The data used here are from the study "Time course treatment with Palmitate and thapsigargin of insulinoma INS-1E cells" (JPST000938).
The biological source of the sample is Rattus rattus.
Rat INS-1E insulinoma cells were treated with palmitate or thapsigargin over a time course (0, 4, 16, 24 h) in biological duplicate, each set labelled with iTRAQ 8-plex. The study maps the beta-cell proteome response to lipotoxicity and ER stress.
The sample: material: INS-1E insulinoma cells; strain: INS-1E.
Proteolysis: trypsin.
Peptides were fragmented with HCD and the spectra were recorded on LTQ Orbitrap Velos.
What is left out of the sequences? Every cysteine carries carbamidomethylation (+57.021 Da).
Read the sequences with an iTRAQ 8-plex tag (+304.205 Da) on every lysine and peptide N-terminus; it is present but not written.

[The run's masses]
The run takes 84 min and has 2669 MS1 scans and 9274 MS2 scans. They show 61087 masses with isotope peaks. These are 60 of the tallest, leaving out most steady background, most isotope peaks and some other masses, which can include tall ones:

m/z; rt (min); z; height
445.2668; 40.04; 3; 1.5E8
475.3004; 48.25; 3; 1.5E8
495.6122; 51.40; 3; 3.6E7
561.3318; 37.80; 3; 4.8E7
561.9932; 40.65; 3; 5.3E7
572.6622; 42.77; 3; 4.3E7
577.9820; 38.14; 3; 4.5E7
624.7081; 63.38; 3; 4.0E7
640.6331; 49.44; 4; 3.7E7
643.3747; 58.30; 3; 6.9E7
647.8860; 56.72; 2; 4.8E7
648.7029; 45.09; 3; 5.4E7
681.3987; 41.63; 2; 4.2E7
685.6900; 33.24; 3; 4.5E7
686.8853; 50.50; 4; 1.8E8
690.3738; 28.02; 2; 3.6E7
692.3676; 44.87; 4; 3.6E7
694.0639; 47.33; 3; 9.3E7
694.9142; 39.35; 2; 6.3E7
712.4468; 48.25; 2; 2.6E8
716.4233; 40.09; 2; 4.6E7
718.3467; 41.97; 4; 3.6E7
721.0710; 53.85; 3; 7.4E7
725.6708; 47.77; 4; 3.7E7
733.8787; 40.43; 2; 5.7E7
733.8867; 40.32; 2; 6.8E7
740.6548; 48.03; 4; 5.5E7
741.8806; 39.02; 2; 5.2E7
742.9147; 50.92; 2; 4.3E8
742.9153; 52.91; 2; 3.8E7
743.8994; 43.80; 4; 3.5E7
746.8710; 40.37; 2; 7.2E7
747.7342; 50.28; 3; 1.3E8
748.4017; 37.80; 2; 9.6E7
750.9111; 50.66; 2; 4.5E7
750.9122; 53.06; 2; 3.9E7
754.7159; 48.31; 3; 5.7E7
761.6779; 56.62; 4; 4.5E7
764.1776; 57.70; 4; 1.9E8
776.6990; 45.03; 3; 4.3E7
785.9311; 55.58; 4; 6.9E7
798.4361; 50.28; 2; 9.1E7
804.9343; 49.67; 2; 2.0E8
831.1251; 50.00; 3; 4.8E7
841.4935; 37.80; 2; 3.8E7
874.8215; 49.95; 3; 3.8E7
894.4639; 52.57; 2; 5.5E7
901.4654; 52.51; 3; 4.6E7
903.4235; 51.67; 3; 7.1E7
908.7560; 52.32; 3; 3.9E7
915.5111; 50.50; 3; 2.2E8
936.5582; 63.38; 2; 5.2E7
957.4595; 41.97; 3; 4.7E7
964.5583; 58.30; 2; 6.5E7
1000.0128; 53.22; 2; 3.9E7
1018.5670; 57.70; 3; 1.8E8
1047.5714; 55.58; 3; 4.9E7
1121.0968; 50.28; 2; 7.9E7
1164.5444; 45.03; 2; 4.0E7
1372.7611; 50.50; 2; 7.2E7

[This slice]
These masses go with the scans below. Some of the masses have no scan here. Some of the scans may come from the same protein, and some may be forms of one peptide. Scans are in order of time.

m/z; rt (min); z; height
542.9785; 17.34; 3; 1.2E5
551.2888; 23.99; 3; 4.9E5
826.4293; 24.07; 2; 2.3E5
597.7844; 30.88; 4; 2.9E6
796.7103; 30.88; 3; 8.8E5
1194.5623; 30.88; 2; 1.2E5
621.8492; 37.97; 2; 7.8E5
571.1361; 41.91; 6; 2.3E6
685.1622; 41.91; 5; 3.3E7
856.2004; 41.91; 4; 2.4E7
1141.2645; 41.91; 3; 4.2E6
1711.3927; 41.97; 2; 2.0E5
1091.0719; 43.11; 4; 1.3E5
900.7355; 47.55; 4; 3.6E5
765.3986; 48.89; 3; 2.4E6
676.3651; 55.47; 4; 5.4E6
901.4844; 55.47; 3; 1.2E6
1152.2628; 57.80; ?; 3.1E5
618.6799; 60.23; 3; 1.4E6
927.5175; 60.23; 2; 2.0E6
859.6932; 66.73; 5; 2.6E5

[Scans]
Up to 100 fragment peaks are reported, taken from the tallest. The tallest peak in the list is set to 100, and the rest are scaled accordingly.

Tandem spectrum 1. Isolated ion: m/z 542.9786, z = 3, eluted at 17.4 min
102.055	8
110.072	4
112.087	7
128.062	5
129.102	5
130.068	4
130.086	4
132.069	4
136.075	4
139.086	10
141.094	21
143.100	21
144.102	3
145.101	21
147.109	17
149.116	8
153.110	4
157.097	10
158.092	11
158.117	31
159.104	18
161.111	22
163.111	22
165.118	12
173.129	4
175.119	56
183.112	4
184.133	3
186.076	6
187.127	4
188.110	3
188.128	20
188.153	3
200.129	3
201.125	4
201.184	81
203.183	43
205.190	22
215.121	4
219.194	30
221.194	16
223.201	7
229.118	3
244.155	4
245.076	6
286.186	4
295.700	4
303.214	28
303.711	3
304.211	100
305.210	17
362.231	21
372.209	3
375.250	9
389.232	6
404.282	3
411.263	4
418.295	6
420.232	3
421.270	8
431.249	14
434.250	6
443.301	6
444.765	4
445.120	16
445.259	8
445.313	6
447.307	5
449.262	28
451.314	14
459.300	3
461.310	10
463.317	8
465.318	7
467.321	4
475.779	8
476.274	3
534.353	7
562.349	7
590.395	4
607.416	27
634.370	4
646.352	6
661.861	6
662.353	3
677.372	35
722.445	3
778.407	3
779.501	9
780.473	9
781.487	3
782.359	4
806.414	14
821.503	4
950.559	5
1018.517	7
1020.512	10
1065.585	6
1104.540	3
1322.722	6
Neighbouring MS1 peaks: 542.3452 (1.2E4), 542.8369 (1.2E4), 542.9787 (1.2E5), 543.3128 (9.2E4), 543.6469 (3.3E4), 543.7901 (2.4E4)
First choice: GSIDEVDKR - 99%
Source protein: 26S proteasome non-ATPase regulatory subunit 13 (Psmd13, B0BN93, Rattus norvegicus)
Explained peaks: [(304.211, "y2^2"), (175.119, "y1"), (677.372, "b4"), (449.262, "b2"), (607.416, "y2"), (362.231, "b1"), (305.210, "cleaved tag"), (431.249, "b2-H2O"), (806.414, "b5"), (158.092, "y1-NH3"), (1020.512, "b7"), (475.779, "y5^2"), (421.270, "a2"), (102.055, "imm(E)"), (112.087, "imm(R-NH3)"), (534.353, "a3"), (562.349, "b3"), (1065.585, "y6"), (950.559, "y5"), (590.395, "y2-NH3"), (821.503, "y4"), (411.263, "y4^2"), (295.700, "y2-NH3^2"), (476.274, "y5^2 13C"), (722.445, "y3")]

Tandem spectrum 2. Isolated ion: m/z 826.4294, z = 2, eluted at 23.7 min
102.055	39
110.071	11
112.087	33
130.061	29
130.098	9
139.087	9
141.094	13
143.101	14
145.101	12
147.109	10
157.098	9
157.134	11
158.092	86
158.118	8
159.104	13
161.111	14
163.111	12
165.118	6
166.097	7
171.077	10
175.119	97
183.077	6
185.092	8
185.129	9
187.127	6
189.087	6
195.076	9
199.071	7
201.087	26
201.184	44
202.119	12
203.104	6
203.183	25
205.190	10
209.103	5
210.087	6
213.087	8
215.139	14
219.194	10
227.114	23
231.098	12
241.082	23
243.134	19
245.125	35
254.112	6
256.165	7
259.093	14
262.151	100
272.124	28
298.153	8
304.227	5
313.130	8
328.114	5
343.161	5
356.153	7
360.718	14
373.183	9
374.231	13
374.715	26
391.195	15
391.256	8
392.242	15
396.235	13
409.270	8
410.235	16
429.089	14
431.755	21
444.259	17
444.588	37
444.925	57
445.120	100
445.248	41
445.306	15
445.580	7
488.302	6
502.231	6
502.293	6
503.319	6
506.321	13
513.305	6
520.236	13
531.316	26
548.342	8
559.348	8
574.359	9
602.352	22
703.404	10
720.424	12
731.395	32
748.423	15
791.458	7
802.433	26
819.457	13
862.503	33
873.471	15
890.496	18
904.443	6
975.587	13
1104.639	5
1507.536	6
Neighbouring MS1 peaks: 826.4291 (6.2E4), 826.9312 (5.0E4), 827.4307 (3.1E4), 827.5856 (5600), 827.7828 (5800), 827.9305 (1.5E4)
First choice: SRAEAALEEESR - 99%
Source protein: SWI/SNF-related matrix-associated actin-dependent regulator of chromatin subfamily E member 1 (Smarce1, Q56A18, Rattus norvegicus)
Explained peaks: [(262.151, "y2"), (175.119, "y1"), (158.092, "y1-NH3"), (102.055, "imm(E)"), (245.125, "y2-NH3"), (112.087, "imm(R-NH3)"), (862.503, "a6"), (731.395, "b4-NH3"), (272.124, "internal AEA"), (531.316, "b2-NH3"), (802.433, "b5-NH3"), (602.352, "b3-NH3"), (890.496, "b6"), (748.423, "b4"), (873.471, "b6-NH3"), (392.242, "b1"), (391.195, "y3"), (819.457, "b5"), (520.236, "y4"), (720.424, "a4"), (373.183, "y3-H2O"), (548.342, "b2"), (256.165, "internal AAL"), (791.458, "a5"), (502.293, "b7^2"), (904.443, "y8"), (502.231, "y4-H2O"), (254.112, "internal AEA-H2O"), (343.161, "internal AEAA")]

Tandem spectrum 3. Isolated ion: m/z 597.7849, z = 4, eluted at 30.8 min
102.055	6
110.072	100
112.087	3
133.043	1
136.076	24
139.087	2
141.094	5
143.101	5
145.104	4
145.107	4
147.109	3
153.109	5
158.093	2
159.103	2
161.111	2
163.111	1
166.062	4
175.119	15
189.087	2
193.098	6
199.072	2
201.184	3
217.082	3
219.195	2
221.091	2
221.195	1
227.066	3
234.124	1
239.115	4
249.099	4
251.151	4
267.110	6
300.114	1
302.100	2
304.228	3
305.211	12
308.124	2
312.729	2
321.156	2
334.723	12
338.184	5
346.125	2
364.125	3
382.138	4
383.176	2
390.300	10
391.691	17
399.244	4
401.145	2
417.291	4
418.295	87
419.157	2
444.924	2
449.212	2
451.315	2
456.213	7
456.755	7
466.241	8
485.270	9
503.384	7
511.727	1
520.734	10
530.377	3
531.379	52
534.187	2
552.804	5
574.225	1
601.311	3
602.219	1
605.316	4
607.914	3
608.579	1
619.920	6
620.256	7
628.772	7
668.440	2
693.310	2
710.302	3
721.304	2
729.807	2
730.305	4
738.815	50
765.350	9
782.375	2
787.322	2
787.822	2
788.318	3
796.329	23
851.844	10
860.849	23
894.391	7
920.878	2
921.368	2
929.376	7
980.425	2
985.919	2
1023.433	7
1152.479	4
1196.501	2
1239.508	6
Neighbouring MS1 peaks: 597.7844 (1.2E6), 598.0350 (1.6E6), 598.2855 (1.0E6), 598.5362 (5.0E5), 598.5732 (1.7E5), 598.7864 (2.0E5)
First choice: IIHEDGYSEEECRQYR - 99%
Source protein: Guanine nucleotide-binding protein G(i) subunit alpha-2 (Gnai2, P04897, Rattus norvegicus)
Explained peaks: [(110.072, "imm(H)"), (418.295, "b1"), (531.379, "b2"), (738.815, "y11^2"), (136.076, "imm(Y)"), (796.329, "y12^2"), (860.849, "y13^2"), (391.691, "y5^2"), (175.119, "y1"), (305.211, "cleaved tag"), (334.723, "b3^2"), (390.300, "a1"), (520.734, "y7^2"), (851.844, "y13-H2O^2"), (765.350, "y5-NH3"), (485.270, "b6^2"), (466.241, "y3"), (620.256, "y9-NH3^2"), (1023.433, "y7-NH3"), (628.772, "y9^2"), (456.755, "b5^2"), (929.376, "y14^2"), (456.213, "y6^2"), (503.384, "a2"), (894.391, "y6-NH3"), (193.098, "internal GY-CO"), (267.110, "internal HE"), (102.055, "imm(E)"), (1239.508, "y9-NH3"), (619.920, "y14^3"), (338.184, "y2"), (605.316, "y4-NH3"), (399.244, "b4^2"), (249.099, "internal HE-H2O"), (730.305, "y11-NH3^2"), (239.115, "internal HE-CO"), (1152.479, "y8-NH3"), (251.151, "internal IH"), (382.138, "internal HED"), (710.302, "y10^2"), (217.082, "internal SE"), (601.311, "b8-H2O^2"), (364.125, "internal HED-H2O"), (788.318, "y12-NH3^2 13C"), (112.087, "imm(R-NH3)"), (158.093, "y1-NH3"), (302.100, "internal EDG"), (668.440, "b3"), (729.807, "y11-H2O^2"), (787.822, "y12-NH3^2"), (383.176, "y5-NH3^2"), (308.124, "internal GYS"), (449.212, "y3-NH3"), (199.072, "internal SE-H2O"), (787.322, "y12-H2O^2"), (346.125, "internal SEE"), (221.091, "internal GY"), (189.087, "internal SE-CO"), (782.375, "y5"), (321.156, "y2-NH3"), (985.919, "y15^2"), (511.727, "y7-H2O^2"), (133.043, "imm(C(cam))")]

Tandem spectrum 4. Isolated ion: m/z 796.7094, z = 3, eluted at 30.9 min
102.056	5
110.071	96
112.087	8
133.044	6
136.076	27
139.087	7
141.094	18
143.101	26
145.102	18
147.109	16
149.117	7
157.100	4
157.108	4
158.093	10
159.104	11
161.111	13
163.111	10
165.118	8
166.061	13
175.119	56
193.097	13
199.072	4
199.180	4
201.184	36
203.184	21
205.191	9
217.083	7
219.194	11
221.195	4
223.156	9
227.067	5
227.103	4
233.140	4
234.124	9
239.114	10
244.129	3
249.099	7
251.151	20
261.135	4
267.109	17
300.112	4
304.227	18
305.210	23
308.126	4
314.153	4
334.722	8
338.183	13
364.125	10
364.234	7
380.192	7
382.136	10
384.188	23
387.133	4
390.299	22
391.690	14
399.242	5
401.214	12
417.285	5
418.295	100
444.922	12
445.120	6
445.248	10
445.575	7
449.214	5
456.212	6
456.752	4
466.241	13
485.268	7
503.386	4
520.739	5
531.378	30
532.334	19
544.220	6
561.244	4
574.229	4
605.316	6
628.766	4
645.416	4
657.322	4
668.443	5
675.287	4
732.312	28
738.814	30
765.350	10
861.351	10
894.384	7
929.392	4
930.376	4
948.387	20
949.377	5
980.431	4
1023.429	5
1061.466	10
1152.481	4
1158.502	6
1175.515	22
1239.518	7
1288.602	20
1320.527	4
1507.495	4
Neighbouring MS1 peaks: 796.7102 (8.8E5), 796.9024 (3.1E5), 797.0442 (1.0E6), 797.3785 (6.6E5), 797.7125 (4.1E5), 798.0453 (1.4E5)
Same neutral mass as scan 3, at another charge and at about the same time. The peaks in common include that scan's y2, y3, y5^2, y6^2, y7^2, y9^2, y11^2 and y14^2.
First choice: IIHEDGYSEEECRQYR - 99%
Source protein: Guanine nucleotide-binding protein G(i) subunit alpha-2 (Gnai2, P04897, Rattus norvegicus)
Explained peaks: [(418.295, "b1"), (110.071, "imm(H)"), (175.119, "y1"), (531.378, "b2"), (738.814, "y11^2"), (136.076, "imm(Y)"), (305.210, "cleaved tag"), (390.299, "a1"), (251.151, "internal IH"), (267.109, "internal HE"), (391.690, "y5^2"), (338.183, "y2"), (466.241, "y3"), (765.350, "y5-NH3"), (382.136, "internal HED"), (239.114, "internal HE-CO"), (158.093, "y1-NH3"), (364.125, "internal HED-H2O"), (223.156, "internal IH-CO"), (112.087, "imm(R-NH3)"), (334.722, "b3^2"), (217.083, "internal SE"), (1239.518, "y9-NH3"), (485.268, "b6^2"), (894.384, "y6-NH3"), (249.099, "internal HE-H2O"), (380.192, "internal IHE"), (605.316, "y4-NH3"), (456.212, "y6^2"), (133.044, "imm(C(cam))"), (399.242, "b4^2"), (520.739, "y7^2"), (1023.429, "y7-NH3"), (449.214, "y3-NH3"), (102.056, "imm(E)"), (668.443, "b3"), (503.386, "a2"), (157.108, "y1-H2O"), (929.392, "y14^2"), (456.752, "b5^2"), (1152.481, "y8-NH3"), (574.229, "y13^3"), (199.072, "internal SE-H2O"), (628.766, "y9^2"), (308.126, "internal GYS")]
Probably mixed in: INISEGNCPER (2+, m/z 796.90): y3 401.214, b2 532.334, y4 561.244, b3 645.416, y5 675.287, y6 732.312, y7 861.351, y8 948.387, y9 1061.466, y10 1175.515

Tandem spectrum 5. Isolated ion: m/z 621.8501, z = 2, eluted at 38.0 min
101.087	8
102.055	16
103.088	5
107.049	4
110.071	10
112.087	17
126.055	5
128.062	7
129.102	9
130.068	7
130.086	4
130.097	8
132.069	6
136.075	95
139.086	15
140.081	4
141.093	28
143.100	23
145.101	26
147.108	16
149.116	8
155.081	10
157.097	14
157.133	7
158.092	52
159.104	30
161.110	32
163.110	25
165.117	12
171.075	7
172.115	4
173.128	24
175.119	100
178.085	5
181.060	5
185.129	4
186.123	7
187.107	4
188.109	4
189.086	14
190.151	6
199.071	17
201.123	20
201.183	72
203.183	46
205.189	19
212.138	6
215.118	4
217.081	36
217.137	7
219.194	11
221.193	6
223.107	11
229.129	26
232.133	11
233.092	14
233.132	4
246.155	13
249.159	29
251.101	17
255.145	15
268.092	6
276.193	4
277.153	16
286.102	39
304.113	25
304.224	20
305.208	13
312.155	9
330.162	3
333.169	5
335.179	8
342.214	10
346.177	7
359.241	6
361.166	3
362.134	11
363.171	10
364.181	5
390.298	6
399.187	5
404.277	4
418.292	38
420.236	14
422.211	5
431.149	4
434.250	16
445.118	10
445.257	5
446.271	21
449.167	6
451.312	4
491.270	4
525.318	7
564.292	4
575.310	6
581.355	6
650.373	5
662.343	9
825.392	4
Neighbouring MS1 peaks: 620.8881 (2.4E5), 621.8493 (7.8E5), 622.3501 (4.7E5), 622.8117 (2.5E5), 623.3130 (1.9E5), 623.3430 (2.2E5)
First choice: unknown

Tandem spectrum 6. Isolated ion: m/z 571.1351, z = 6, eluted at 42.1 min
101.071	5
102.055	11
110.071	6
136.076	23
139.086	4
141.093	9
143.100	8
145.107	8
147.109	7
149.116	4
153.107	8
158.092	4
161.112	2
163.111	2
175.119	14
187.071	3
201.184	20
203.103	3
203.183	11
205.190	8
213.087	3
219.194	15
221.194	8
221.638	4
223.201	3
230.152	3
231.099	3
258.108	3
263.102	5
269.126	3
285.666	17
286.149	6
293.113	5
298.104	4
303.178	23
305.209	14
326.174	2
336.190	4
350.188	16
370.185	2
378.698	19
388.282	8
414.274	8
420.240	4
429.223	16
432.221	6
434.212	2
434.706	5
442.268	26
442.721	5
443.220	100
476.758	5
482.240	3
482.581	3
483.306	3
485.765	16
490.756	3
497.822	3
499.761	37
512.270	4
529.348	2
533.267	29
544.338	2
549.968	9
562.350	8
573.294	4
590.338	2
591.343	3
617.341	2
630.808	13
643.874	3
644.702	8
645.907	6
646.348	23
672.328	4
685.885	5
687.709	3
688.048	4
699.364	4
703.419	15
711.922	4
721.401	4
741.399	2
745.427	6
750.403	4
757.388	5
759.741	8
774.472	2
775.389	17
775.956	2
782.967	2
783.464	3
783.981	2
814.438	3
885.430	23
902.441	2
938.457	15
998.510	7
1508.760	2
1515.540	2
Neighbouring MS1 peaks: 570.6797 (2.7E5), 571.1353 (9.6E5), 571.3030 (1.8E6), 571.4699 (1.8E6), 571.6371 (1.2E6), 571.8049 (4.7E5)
First choice: HQEGEIFDTEKEKYEITEQR - 99%
Source protein: Large ribosomal subunit protein eL6 (Rpl6, P21533, Rattus norvegicus)
Explained peaks: [(443.220, "b5^2"), (499.761, "b6^2"), (533.267, "y4"), (442.268, "b1"), (136.076, "imm(Y)"), (885.430, "b5"), (646.348, "y5"), (303.178, "y2"), (378.698, "b4^2"), (775.389, "y6"), (285.666, "b2^2"), (350.188, "b3^2"), (938.457, "y7"), (305.209, "cleaved tag"), (175.119, "y1"), (630.808, "b8^2"), (102.055, "imm(E)"), (562.350, "internal EK"), (414.274, "a1"), (644.702, "y10^3"), (759.741, "y13^3"), (998.510, "b6"), (110.071, "imm(H)"), (432.221, "y3"), (286.149, "y2-NH3"), (101.071, "imm(Q)"), (685.885, "y8^2"), (757.388, "y6-H2O"), (263.102, "internal FD"), (434.706, "b5-NH3^2"), (293.113, "internal YE"), (672.328, "b9-H2O^2"), (688.048, "y11^3 13C"), (221.638, "b1^2"), (573.294, "b7^2"), (750.403, "y9^2"), (699.364, "b3"), (158.092, "y1-NH3"), (721.401, "y12^3"), (187.071, "internal EG"), (490.756, "b6-H2O^2"), (258.108, "internal QE"), (231.099, "internal TE"), (687.709, "y11^3"), (203.103, "internal TE-CO"), (213.087, "internal TE-H2O"), (544.338, "internal EK-H2O"), (370.185, "b4-NH3^2"), (434.212, "b5-H2O^2"), (741.399, "y9-H2O^2")]

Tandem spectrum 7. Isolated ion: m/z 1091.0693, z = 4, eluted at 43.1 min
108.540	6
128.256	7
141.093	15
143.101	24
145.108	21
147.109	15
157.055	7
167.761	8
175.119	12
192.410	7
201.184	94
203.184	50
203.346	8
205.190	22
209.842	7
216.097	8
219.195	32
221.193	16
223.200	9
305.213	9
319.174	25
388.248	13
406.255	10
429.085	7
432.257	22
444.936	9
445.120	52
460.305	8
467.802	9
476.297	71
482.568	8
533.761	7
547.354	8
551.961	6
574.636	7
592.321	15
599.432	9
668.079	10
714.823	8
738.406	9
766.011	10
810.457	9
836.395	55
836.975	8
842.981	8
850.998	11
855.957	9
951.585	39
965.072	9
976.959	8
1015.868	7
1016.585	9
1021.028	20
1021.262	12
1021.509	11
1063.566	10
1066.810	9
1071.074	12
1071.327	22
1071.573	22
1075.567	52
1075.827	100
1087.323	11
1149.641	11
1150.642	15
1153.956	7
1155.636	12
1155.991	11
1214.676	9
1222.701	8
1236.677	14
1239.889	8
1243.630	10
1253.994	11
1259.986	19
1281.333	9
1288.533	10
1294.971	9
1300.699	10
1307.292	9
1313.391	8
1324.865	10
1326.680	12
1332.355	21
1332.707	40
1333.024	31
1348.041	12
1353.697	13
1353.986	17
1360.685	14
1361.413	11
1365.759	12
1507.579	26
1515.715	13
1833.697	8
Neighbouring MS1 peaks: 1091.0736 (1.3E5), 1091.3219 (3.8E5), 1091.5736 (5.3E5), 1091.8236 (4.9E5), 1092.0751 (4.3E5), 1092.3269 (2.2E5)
First choice: not identified

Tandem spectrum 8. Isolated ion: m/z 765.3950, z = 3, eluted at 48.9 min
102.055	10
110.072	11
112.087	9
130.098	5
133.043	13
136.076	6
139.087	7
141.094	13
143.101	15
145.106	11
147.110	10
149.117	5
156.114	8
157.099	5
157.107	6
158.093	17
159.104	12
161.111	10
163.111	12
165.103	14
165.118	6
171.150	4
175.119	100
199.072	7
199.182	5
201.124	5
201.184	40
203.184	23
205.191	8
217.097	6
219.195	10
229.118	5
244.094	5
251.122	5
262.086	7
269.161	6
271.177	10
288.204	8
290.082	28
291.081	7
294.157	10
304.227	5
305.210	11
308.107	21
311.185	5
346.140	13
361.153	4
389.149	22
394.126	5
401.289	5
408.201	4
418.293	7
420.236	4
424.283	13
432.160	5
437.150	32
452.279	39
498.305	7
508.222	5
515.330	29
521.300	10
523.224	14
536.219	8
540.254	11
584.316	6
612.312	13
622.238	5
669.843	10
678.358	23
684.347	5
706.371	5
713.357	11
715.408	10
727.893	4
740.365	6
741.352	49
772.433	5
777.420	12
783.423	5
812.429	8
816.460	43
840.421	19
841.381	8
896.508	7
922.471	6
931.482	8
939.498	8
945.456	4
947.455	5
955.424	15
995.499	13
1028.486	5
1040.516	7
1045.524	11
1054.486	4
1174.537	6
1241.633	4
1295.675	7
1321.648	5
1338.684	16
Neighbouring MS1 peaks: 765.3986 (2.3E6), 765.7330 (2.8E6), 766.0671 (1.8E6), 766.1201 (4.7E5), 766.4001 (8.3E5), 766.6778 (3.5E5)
First choice: FCEVVPGRNDTAENLLR - 99%
Source protein: Inositol-3-phosphate synthase 1 (Isyna1, Q6AYK3, Rattus norvegicus)
Explained peaks: [(175.119, "y1"), (741.352, "b3"), (816.460, "y7"), (452.279, "b1"), (515.330, "y4"), (290.082, "internal CE"), (678.358, "y12^2"), (389.149, "internal CEV"), (840.421, "b4"), (158.093, "y1-NH3"), (1338.684, "y12-NH3"), (612.312, "b2"), (995.499, "b15-NH3^2"), (133.043, "imm(C(cam))"), (424.283, "a1"), (777.420, "y14^2"), (540.254, "internal PGRND"), (1045.524, "y9"), (305.210, "cleaved tag"), (713.357, "a3"), (271.177, "y2-NH3"), (102.055, "imm(E)"), (715.408, "y6"), (669.843, "y12-NH3^2"), (112.087, "imm(R-NH3)"), (812.429, "a4"), (288.204, "y2"), (931.482, "y8"), (939.498, "b5"), (498.305, "y4-NH3"), (262.086, "internal CE-CO"), (291.081, "internal CE 13C"), (157.107, "y1-H2O"), (584.316, "a2"), (1028.486, "y9-NH3"), (947.455, "b14^2"), (229.118, "internal EV"), (401.289, "y3"), (244.094, "internal EN"), (201.124, "internal EV-CO"), (311.185, "internal PGR"), (727.893, "y13^2"), (1241.633, "y11-NH3")]

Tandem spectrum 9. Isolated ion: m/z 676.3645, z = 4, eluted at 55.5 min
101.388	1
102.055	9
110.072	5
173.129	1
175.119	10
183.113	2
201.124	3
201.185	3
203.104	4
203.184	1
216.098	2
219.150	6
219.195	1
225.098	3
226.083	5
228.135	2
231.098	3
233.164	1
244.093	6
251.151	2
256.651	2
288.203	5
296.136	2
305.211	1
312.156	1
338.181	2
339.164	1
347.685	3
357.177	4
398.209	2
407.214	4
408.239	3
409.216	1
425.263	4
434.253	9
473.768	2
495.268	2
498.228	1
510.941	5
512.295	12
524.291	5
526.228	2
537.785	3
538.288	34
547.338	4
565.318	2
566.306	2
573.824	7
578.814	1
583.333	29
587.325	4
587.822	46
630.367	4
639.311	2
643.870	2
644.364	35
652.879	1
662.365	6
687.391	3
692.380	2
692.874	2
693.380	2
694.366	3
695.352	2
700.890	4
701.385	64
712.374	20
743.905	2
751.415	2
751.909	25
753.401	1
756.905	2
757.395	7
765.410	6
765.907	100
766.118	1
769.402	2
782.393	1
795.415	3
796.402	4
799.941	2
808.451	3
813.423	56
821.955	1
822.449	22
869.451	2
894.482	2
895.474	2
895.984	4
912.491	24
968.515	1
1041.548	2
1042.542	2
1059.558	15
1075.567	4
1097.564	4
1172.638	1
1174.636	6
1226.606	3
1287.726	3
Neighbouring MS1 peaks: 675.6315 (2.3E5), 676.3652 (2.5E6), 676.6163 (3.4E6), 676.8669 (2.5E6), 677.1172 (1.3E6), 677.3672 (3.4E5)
First choice: EIDRQEVINELFVTEASHLR - 99%
Source protein: Rho guanine nucleotide exchange factor 11 (Arhgef11, F1LQS9, Rattus norvegicus)
Explained peaks: [(765.907, "b10^2"), (701.385, "b9^2"), (813.423, "y7"), (587.822, "b7^2"), (644.364, "b8^2"), (538.288, "b6^2"), (583.333, "y5"), (912.491, "y8"), (822.449, "b11^2"), (712.374, "y6"), (1059.558, "y9"), (512.295, "y4"), (175.119, "y1"), (102.055, "imm(E)"), (434.253, "b1"), (757.395, "b10-NH3^2"), (244.093, "internal NE"), (1174.636, "b7"), (662.365, "b3"), (110.072, "imm(H)"), (226.083, "internal NE-H2O"), (288.203, "y2"), (425.263, "y3"), (357.177, "internal QEV"), (407.214, "y7^2"), (203.104, "internal TE-CO"), (1075.567, "b6"), (796.402, "y7-NH3"), (547.338, "b2"), (895.984, "b12^2"), (694.366, "y6-H2O"), (795.415, "y7-H2O"), (347.685, "y6-H2O^2"), (408.239, "y3-NH3"), (225.098, "internal SH"), (231.098, "internal TE"), (1287.726, "b8"), (201.124, "internal VT"), (296.136, "internal ASH"), (693.380, "b9-NH3^2 13C"), (756.905, "b10-H2O^2"), (473.768, "b5^2"), (894.482, "y8-H2O"), (692.874, "b9-NH3^2"), (183.113, "internal VT-H2O"), (228.135, "internal IN"), (256.651, "y4^2"), (692.380, "b9-H2O^2"), (566.306, "y5-NH3"), (1042.542, "y9-NH3"), (895.474, "y8-H2O 13C"), (216.098, "internal NE-CO"), (695.352, "y6-NH3"), (251.151, "internal HL"), (565.318, "y5-H2O"), (338.181, "internal SHL"), (495.268, "y4-NH3"), (398.209, "y7-H2O^2"), (1041.548, "y9-H2O"), (173.129, "internal VT-CO"), (305.211, "cleaved tag"), (409.216, "internal ASHL"), (578.814, "b7-H2O^2"), (339.164, "internal QEV-H2O"), (1172.638, "y10")]

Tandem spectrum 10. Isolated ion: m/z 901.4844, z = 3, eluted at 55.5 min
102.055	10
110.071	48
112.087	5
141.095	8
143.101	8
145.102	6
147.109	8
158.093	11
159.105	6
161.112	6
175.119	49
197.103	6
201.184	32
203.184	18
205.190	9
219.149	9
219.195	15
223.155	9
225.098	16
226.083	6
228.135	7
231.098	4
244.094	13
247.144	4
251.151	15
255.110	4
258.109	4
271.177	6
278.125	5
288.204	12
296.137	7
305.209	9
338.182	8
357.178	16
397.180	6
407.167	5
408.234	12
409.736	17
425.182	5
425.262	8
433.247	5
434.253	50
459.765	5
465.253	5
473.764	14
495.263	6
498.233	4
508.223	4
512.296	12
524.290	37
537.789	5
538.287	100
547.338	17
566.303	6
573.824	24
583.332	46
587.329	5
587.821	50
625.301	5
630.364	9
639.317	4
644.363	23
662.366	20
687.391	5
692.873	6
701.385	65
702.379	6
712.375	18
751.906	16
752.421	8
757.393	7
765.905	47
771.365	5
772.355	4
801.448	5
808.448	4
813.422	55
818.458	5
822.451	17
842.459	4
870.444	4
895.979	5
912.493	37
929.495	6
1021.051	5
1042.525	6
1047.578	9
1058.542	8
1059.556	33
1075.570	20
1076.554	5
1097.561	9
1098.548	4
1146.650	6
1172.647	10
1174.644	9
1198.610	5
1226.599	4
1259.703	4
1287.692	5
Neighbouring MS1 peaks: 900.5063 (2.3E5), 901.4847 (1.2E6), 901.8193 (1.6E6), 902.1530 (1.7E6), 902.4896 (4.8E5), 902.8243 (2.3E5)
Same neutral mass as scan 9, in a different charge state and at about the same time. Shared peaks include scan 9's y3, y4, y5, y6, y7, y8, y9 and y10.
First choice: EIDRQEVINELFVTEASHLR - 99%
Source protein: Rho guanine nucleotide exchange factor 11 (Arhgef11, F1LQS9, Rattus norvegicus)
Explained peaks: [(538.287, "b6^2"), (701.385, "b9^2"), (813.422, "y7"), (434.253, "b1"), (587.821, "b7^2"), (175.119, "y1"), (110.071, "imm(H)"), (765.905, "b10^2"), (583.332, "y5"), (912.493, "y8"), (1059.556, "y9"), (644.363, "b8^2"), (1075.570, "b6"), (662.366, "b3"), (712.375, "y6"), (547.338, "b2"), (409.736, "b4^2"), (822.451, "b11^2"), (357.178, "internal QEV"), (225.098, "internal SH"), (251.151, "internal HL"), (473.764, "b5^2"), (244.094, "internal NE"), (288.204, "y2"), (408.234, "y3-NH3"), (512.296, "y4"), (158.093, "y1-NH3"), (102.055, "imm(E)"), (1172.647, "y10"), (1047.578, "a6"), (1174.644, "b7"), (219.149, "internal FV-CO"), (223.155, "internal HL-CO"), (305.209, "cleaved tag"), (1058.542, "b6-NH3"), (338.182, "internal SHL"), (425.262, "y3"), (296.137, "internal ASH"), (757.393, "b10-NH3^2"), (228.135, "internal IN"), (929.495, "b5-NH3"), (692.873, "b9-NH3^2"), (1146.650, "a7"), (271.177, "y2-NH3"), (1042.525, "y9-NH3"), (566.303, "y5-NH3"), (495.263, "y4-NH3"), (226.083, "internal NE-H2O"), (197.103, "internal SH-CO"), (1021.051, "y17^2"), (801.448, "b4-NH3"), (278.125, "internal ASH-H2O"), (895.979, "b12^2"), (425.182, "internal EASH"), (112.087, "imm(R-NH3)"), (465.253, "b5-NH3^2"), (818.458, "b4"), (258.109, "internal QE"), (870.444, "y15-NH3^2"), (231.098, "internal TE"), (247.144, "internal FV")]

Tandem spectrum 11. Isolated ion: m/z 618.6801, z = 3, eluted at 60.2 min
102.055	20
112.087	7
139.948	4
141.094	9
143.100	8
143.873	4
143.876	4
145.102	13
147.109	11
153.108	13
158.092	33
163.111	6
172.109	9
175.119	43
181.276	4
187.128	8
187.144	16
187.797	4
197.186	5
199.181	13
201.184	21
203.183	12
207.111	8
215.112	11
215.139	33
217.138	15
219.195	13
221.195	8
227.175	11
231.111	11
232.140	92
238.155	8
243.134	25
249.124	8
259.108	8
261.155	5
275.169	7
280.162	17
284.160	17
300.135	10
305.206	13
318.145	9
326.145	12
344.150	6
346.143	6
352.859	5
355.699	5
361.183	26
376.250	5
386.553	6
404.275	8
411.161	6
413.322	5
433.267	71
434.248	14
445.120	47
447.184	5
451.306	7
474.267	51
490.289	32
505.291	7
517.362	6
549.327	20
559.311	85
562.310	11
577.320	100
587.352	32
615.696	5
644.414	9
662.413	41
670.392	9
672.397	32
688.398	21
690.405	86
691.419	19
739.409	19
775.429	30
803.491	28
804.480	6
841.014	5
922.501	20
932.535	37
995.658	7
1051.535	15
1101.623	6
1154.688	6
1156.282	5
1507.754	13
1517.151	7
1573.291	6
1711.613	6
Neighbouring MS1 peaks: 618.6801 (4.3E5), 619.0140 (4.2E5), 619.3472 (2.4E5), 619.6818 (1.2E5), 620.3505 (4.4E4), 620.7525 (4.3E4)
First choice: QGSLIEFSTILEGR - 99%
Source protein: Wolframin ER transmembrane glycoprotein (Wfs1, E9PT53, Rattus norvegicus)
Explained peaks: [(577.320, "b3"), (232.140, "y2"), (690.405, "b4"), (559.311, "b3-H2O"), (433.267, "b1"), (474.267, "y4"), (175.119, "y1"), (662.413, "a4"), (932.535, "b6"), (215.139, "internal TI"), (158.092, "y1-NH3"), (490.289, "b2"), (587.352, "y5"), (672.397, "b4-H2O"), (775.429, "y7"), (803.491, "b5"), (361.183, "y3"), (243.134, "internal IE"), (688.398, "y6"), (549.327, "a3"), (922.501, "y8"), (102.055, "imm(E)"), (691.419, "b4 13C"), (187.144, "internal TI-CO"), (1051.535, "y9"), (199.181, "internal LI-CO"), (215.112, "y2-NH3"), (227.175, "internal LI"), (670.392, "y6-H2O"), (112.087, "imm(R-NH3)")]

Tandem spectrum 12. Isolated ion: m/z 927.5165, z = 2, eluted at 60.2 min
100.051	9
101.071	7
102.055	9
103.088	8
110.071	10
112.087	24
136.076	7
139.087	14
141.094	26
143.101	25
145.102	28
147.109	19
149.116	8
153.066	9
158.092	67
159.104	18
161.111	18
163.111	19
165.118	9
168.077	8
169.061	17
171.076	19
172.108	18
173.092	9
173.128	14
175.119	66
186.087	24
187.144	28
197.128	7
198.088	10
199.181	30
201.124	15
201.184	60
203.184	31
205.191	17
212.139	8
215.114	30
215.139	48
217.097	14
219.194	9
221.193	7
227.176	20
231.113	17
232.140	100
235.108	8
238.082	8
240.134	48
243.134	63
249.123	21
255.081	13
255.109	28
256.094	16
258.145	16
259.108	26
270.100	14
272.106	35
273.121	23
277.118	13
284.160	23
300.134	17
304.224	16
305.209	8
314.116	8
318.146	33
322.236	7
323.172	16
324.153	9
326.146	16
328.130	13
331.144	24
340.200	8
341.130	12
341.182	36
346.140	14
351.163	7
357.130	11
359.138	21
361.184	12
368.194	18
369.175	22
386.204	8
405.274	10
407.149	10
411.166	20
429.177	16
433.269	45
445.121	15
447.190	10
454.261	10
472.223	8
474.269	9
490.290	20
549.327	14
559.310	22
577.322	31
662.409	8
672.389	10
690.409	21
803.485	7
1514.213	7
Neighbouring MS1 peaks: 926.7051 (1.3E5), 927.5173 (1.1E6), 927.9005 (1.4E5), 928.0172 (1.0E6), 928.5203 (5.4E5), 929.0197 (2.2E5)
Same neutral mass as scan 11, in a different charge state and at about the same time. The peaks in common include that scan's b2, b3, b4, b5, y1, y2, y3 and y4.
First choice: QGSLIEFSTILEGR - 99%
Source protein: Wolframin ER transmembrane glycoprotein (Wfs1, E9PT53, Rattus norvegicus)
Explained peaks: [(232.140, "y2"), (158.092, "y1-NH3"), (175.119, "y1"), (240.134, "internal GSL-H2O"), (433.269, "b1"), (577.322, "b3"), (215.114, "y2-NH3"), (112.087, "imm(R-NH3)"), (559.310, "b3-H2O"), (690.409, "b4"), (490.290, "b2"), (258.145, "internal GSL"), (549.327, "a3"), (361.184, "y3"), (672.389, "b4-H2O"), (405.274, "a1"), (102.055, "imm(E)"), (474.269, "y4"), (305.209, "cleaved tag"), (662.409, "a4"), (803.485, "b5"), (101.071, "imm(Q)")]

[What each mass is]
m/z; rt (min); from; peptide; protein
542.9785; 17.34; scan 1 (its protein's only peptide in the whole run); GSIDEVDKR; Psmd13 (rests on one peptide)
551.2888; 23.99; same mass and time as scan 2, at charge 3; SRAEAALEEESR; Smarce1
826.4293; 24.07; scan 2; SRAEAALEEESR; Smarce1
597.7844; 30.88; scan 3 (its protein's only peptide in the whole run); IIHEDGYSEEECRQYR; Gnai2 (rests on one peptide)
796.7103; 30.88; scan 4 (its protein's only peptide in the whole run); IIHEDGYSEEECRQYR; Gnai2 (rests on one peptide)
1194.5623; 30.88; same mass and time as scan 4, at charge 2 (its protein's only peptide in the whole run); IIHEDGYSEEECRQYR; Gnai2 (rests on one peptide)
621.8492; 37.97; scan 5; unknown; -
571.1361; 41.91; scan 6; HQEGEIFDTEKEKYEITEQR; Rpl6
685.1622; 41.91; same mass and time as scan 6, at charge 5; HQEGEIFDTEKEKYEITEQR; Rpl6
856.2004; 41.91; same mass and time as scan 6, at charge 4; HQEGEIFDTEKEKYEITEQR; Rpl6
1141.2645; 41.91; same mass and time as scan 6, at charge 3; HQEGEIFDTEKEKYEITEQR; Rpl6
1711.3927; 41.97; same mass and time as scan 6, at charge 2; HQEGEIFDTEKEKYEITEQR; Rpl6
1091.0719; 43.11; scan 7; unknown; -
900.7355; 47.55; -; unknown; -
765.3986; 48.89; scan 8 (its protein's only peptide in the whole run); FCEVVPGRNDTAENLLR; Isyna1 (rests on one peptide)
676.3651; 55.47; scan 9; EIDRQEVINELFVTEASHLR; Arhgef11
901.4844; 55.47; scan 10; EIDRQEVINELFVTEASHLR; Arhgef11
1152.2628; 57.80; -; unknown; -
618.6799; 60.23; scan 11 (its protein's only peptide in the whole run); QGSLIEFSTILEGR; Wfs1 (rests on one peptide)
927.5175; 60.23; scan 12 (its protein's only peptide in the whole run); QGSLIEFSTILEGR; Wfs1 (rests on one peptide)
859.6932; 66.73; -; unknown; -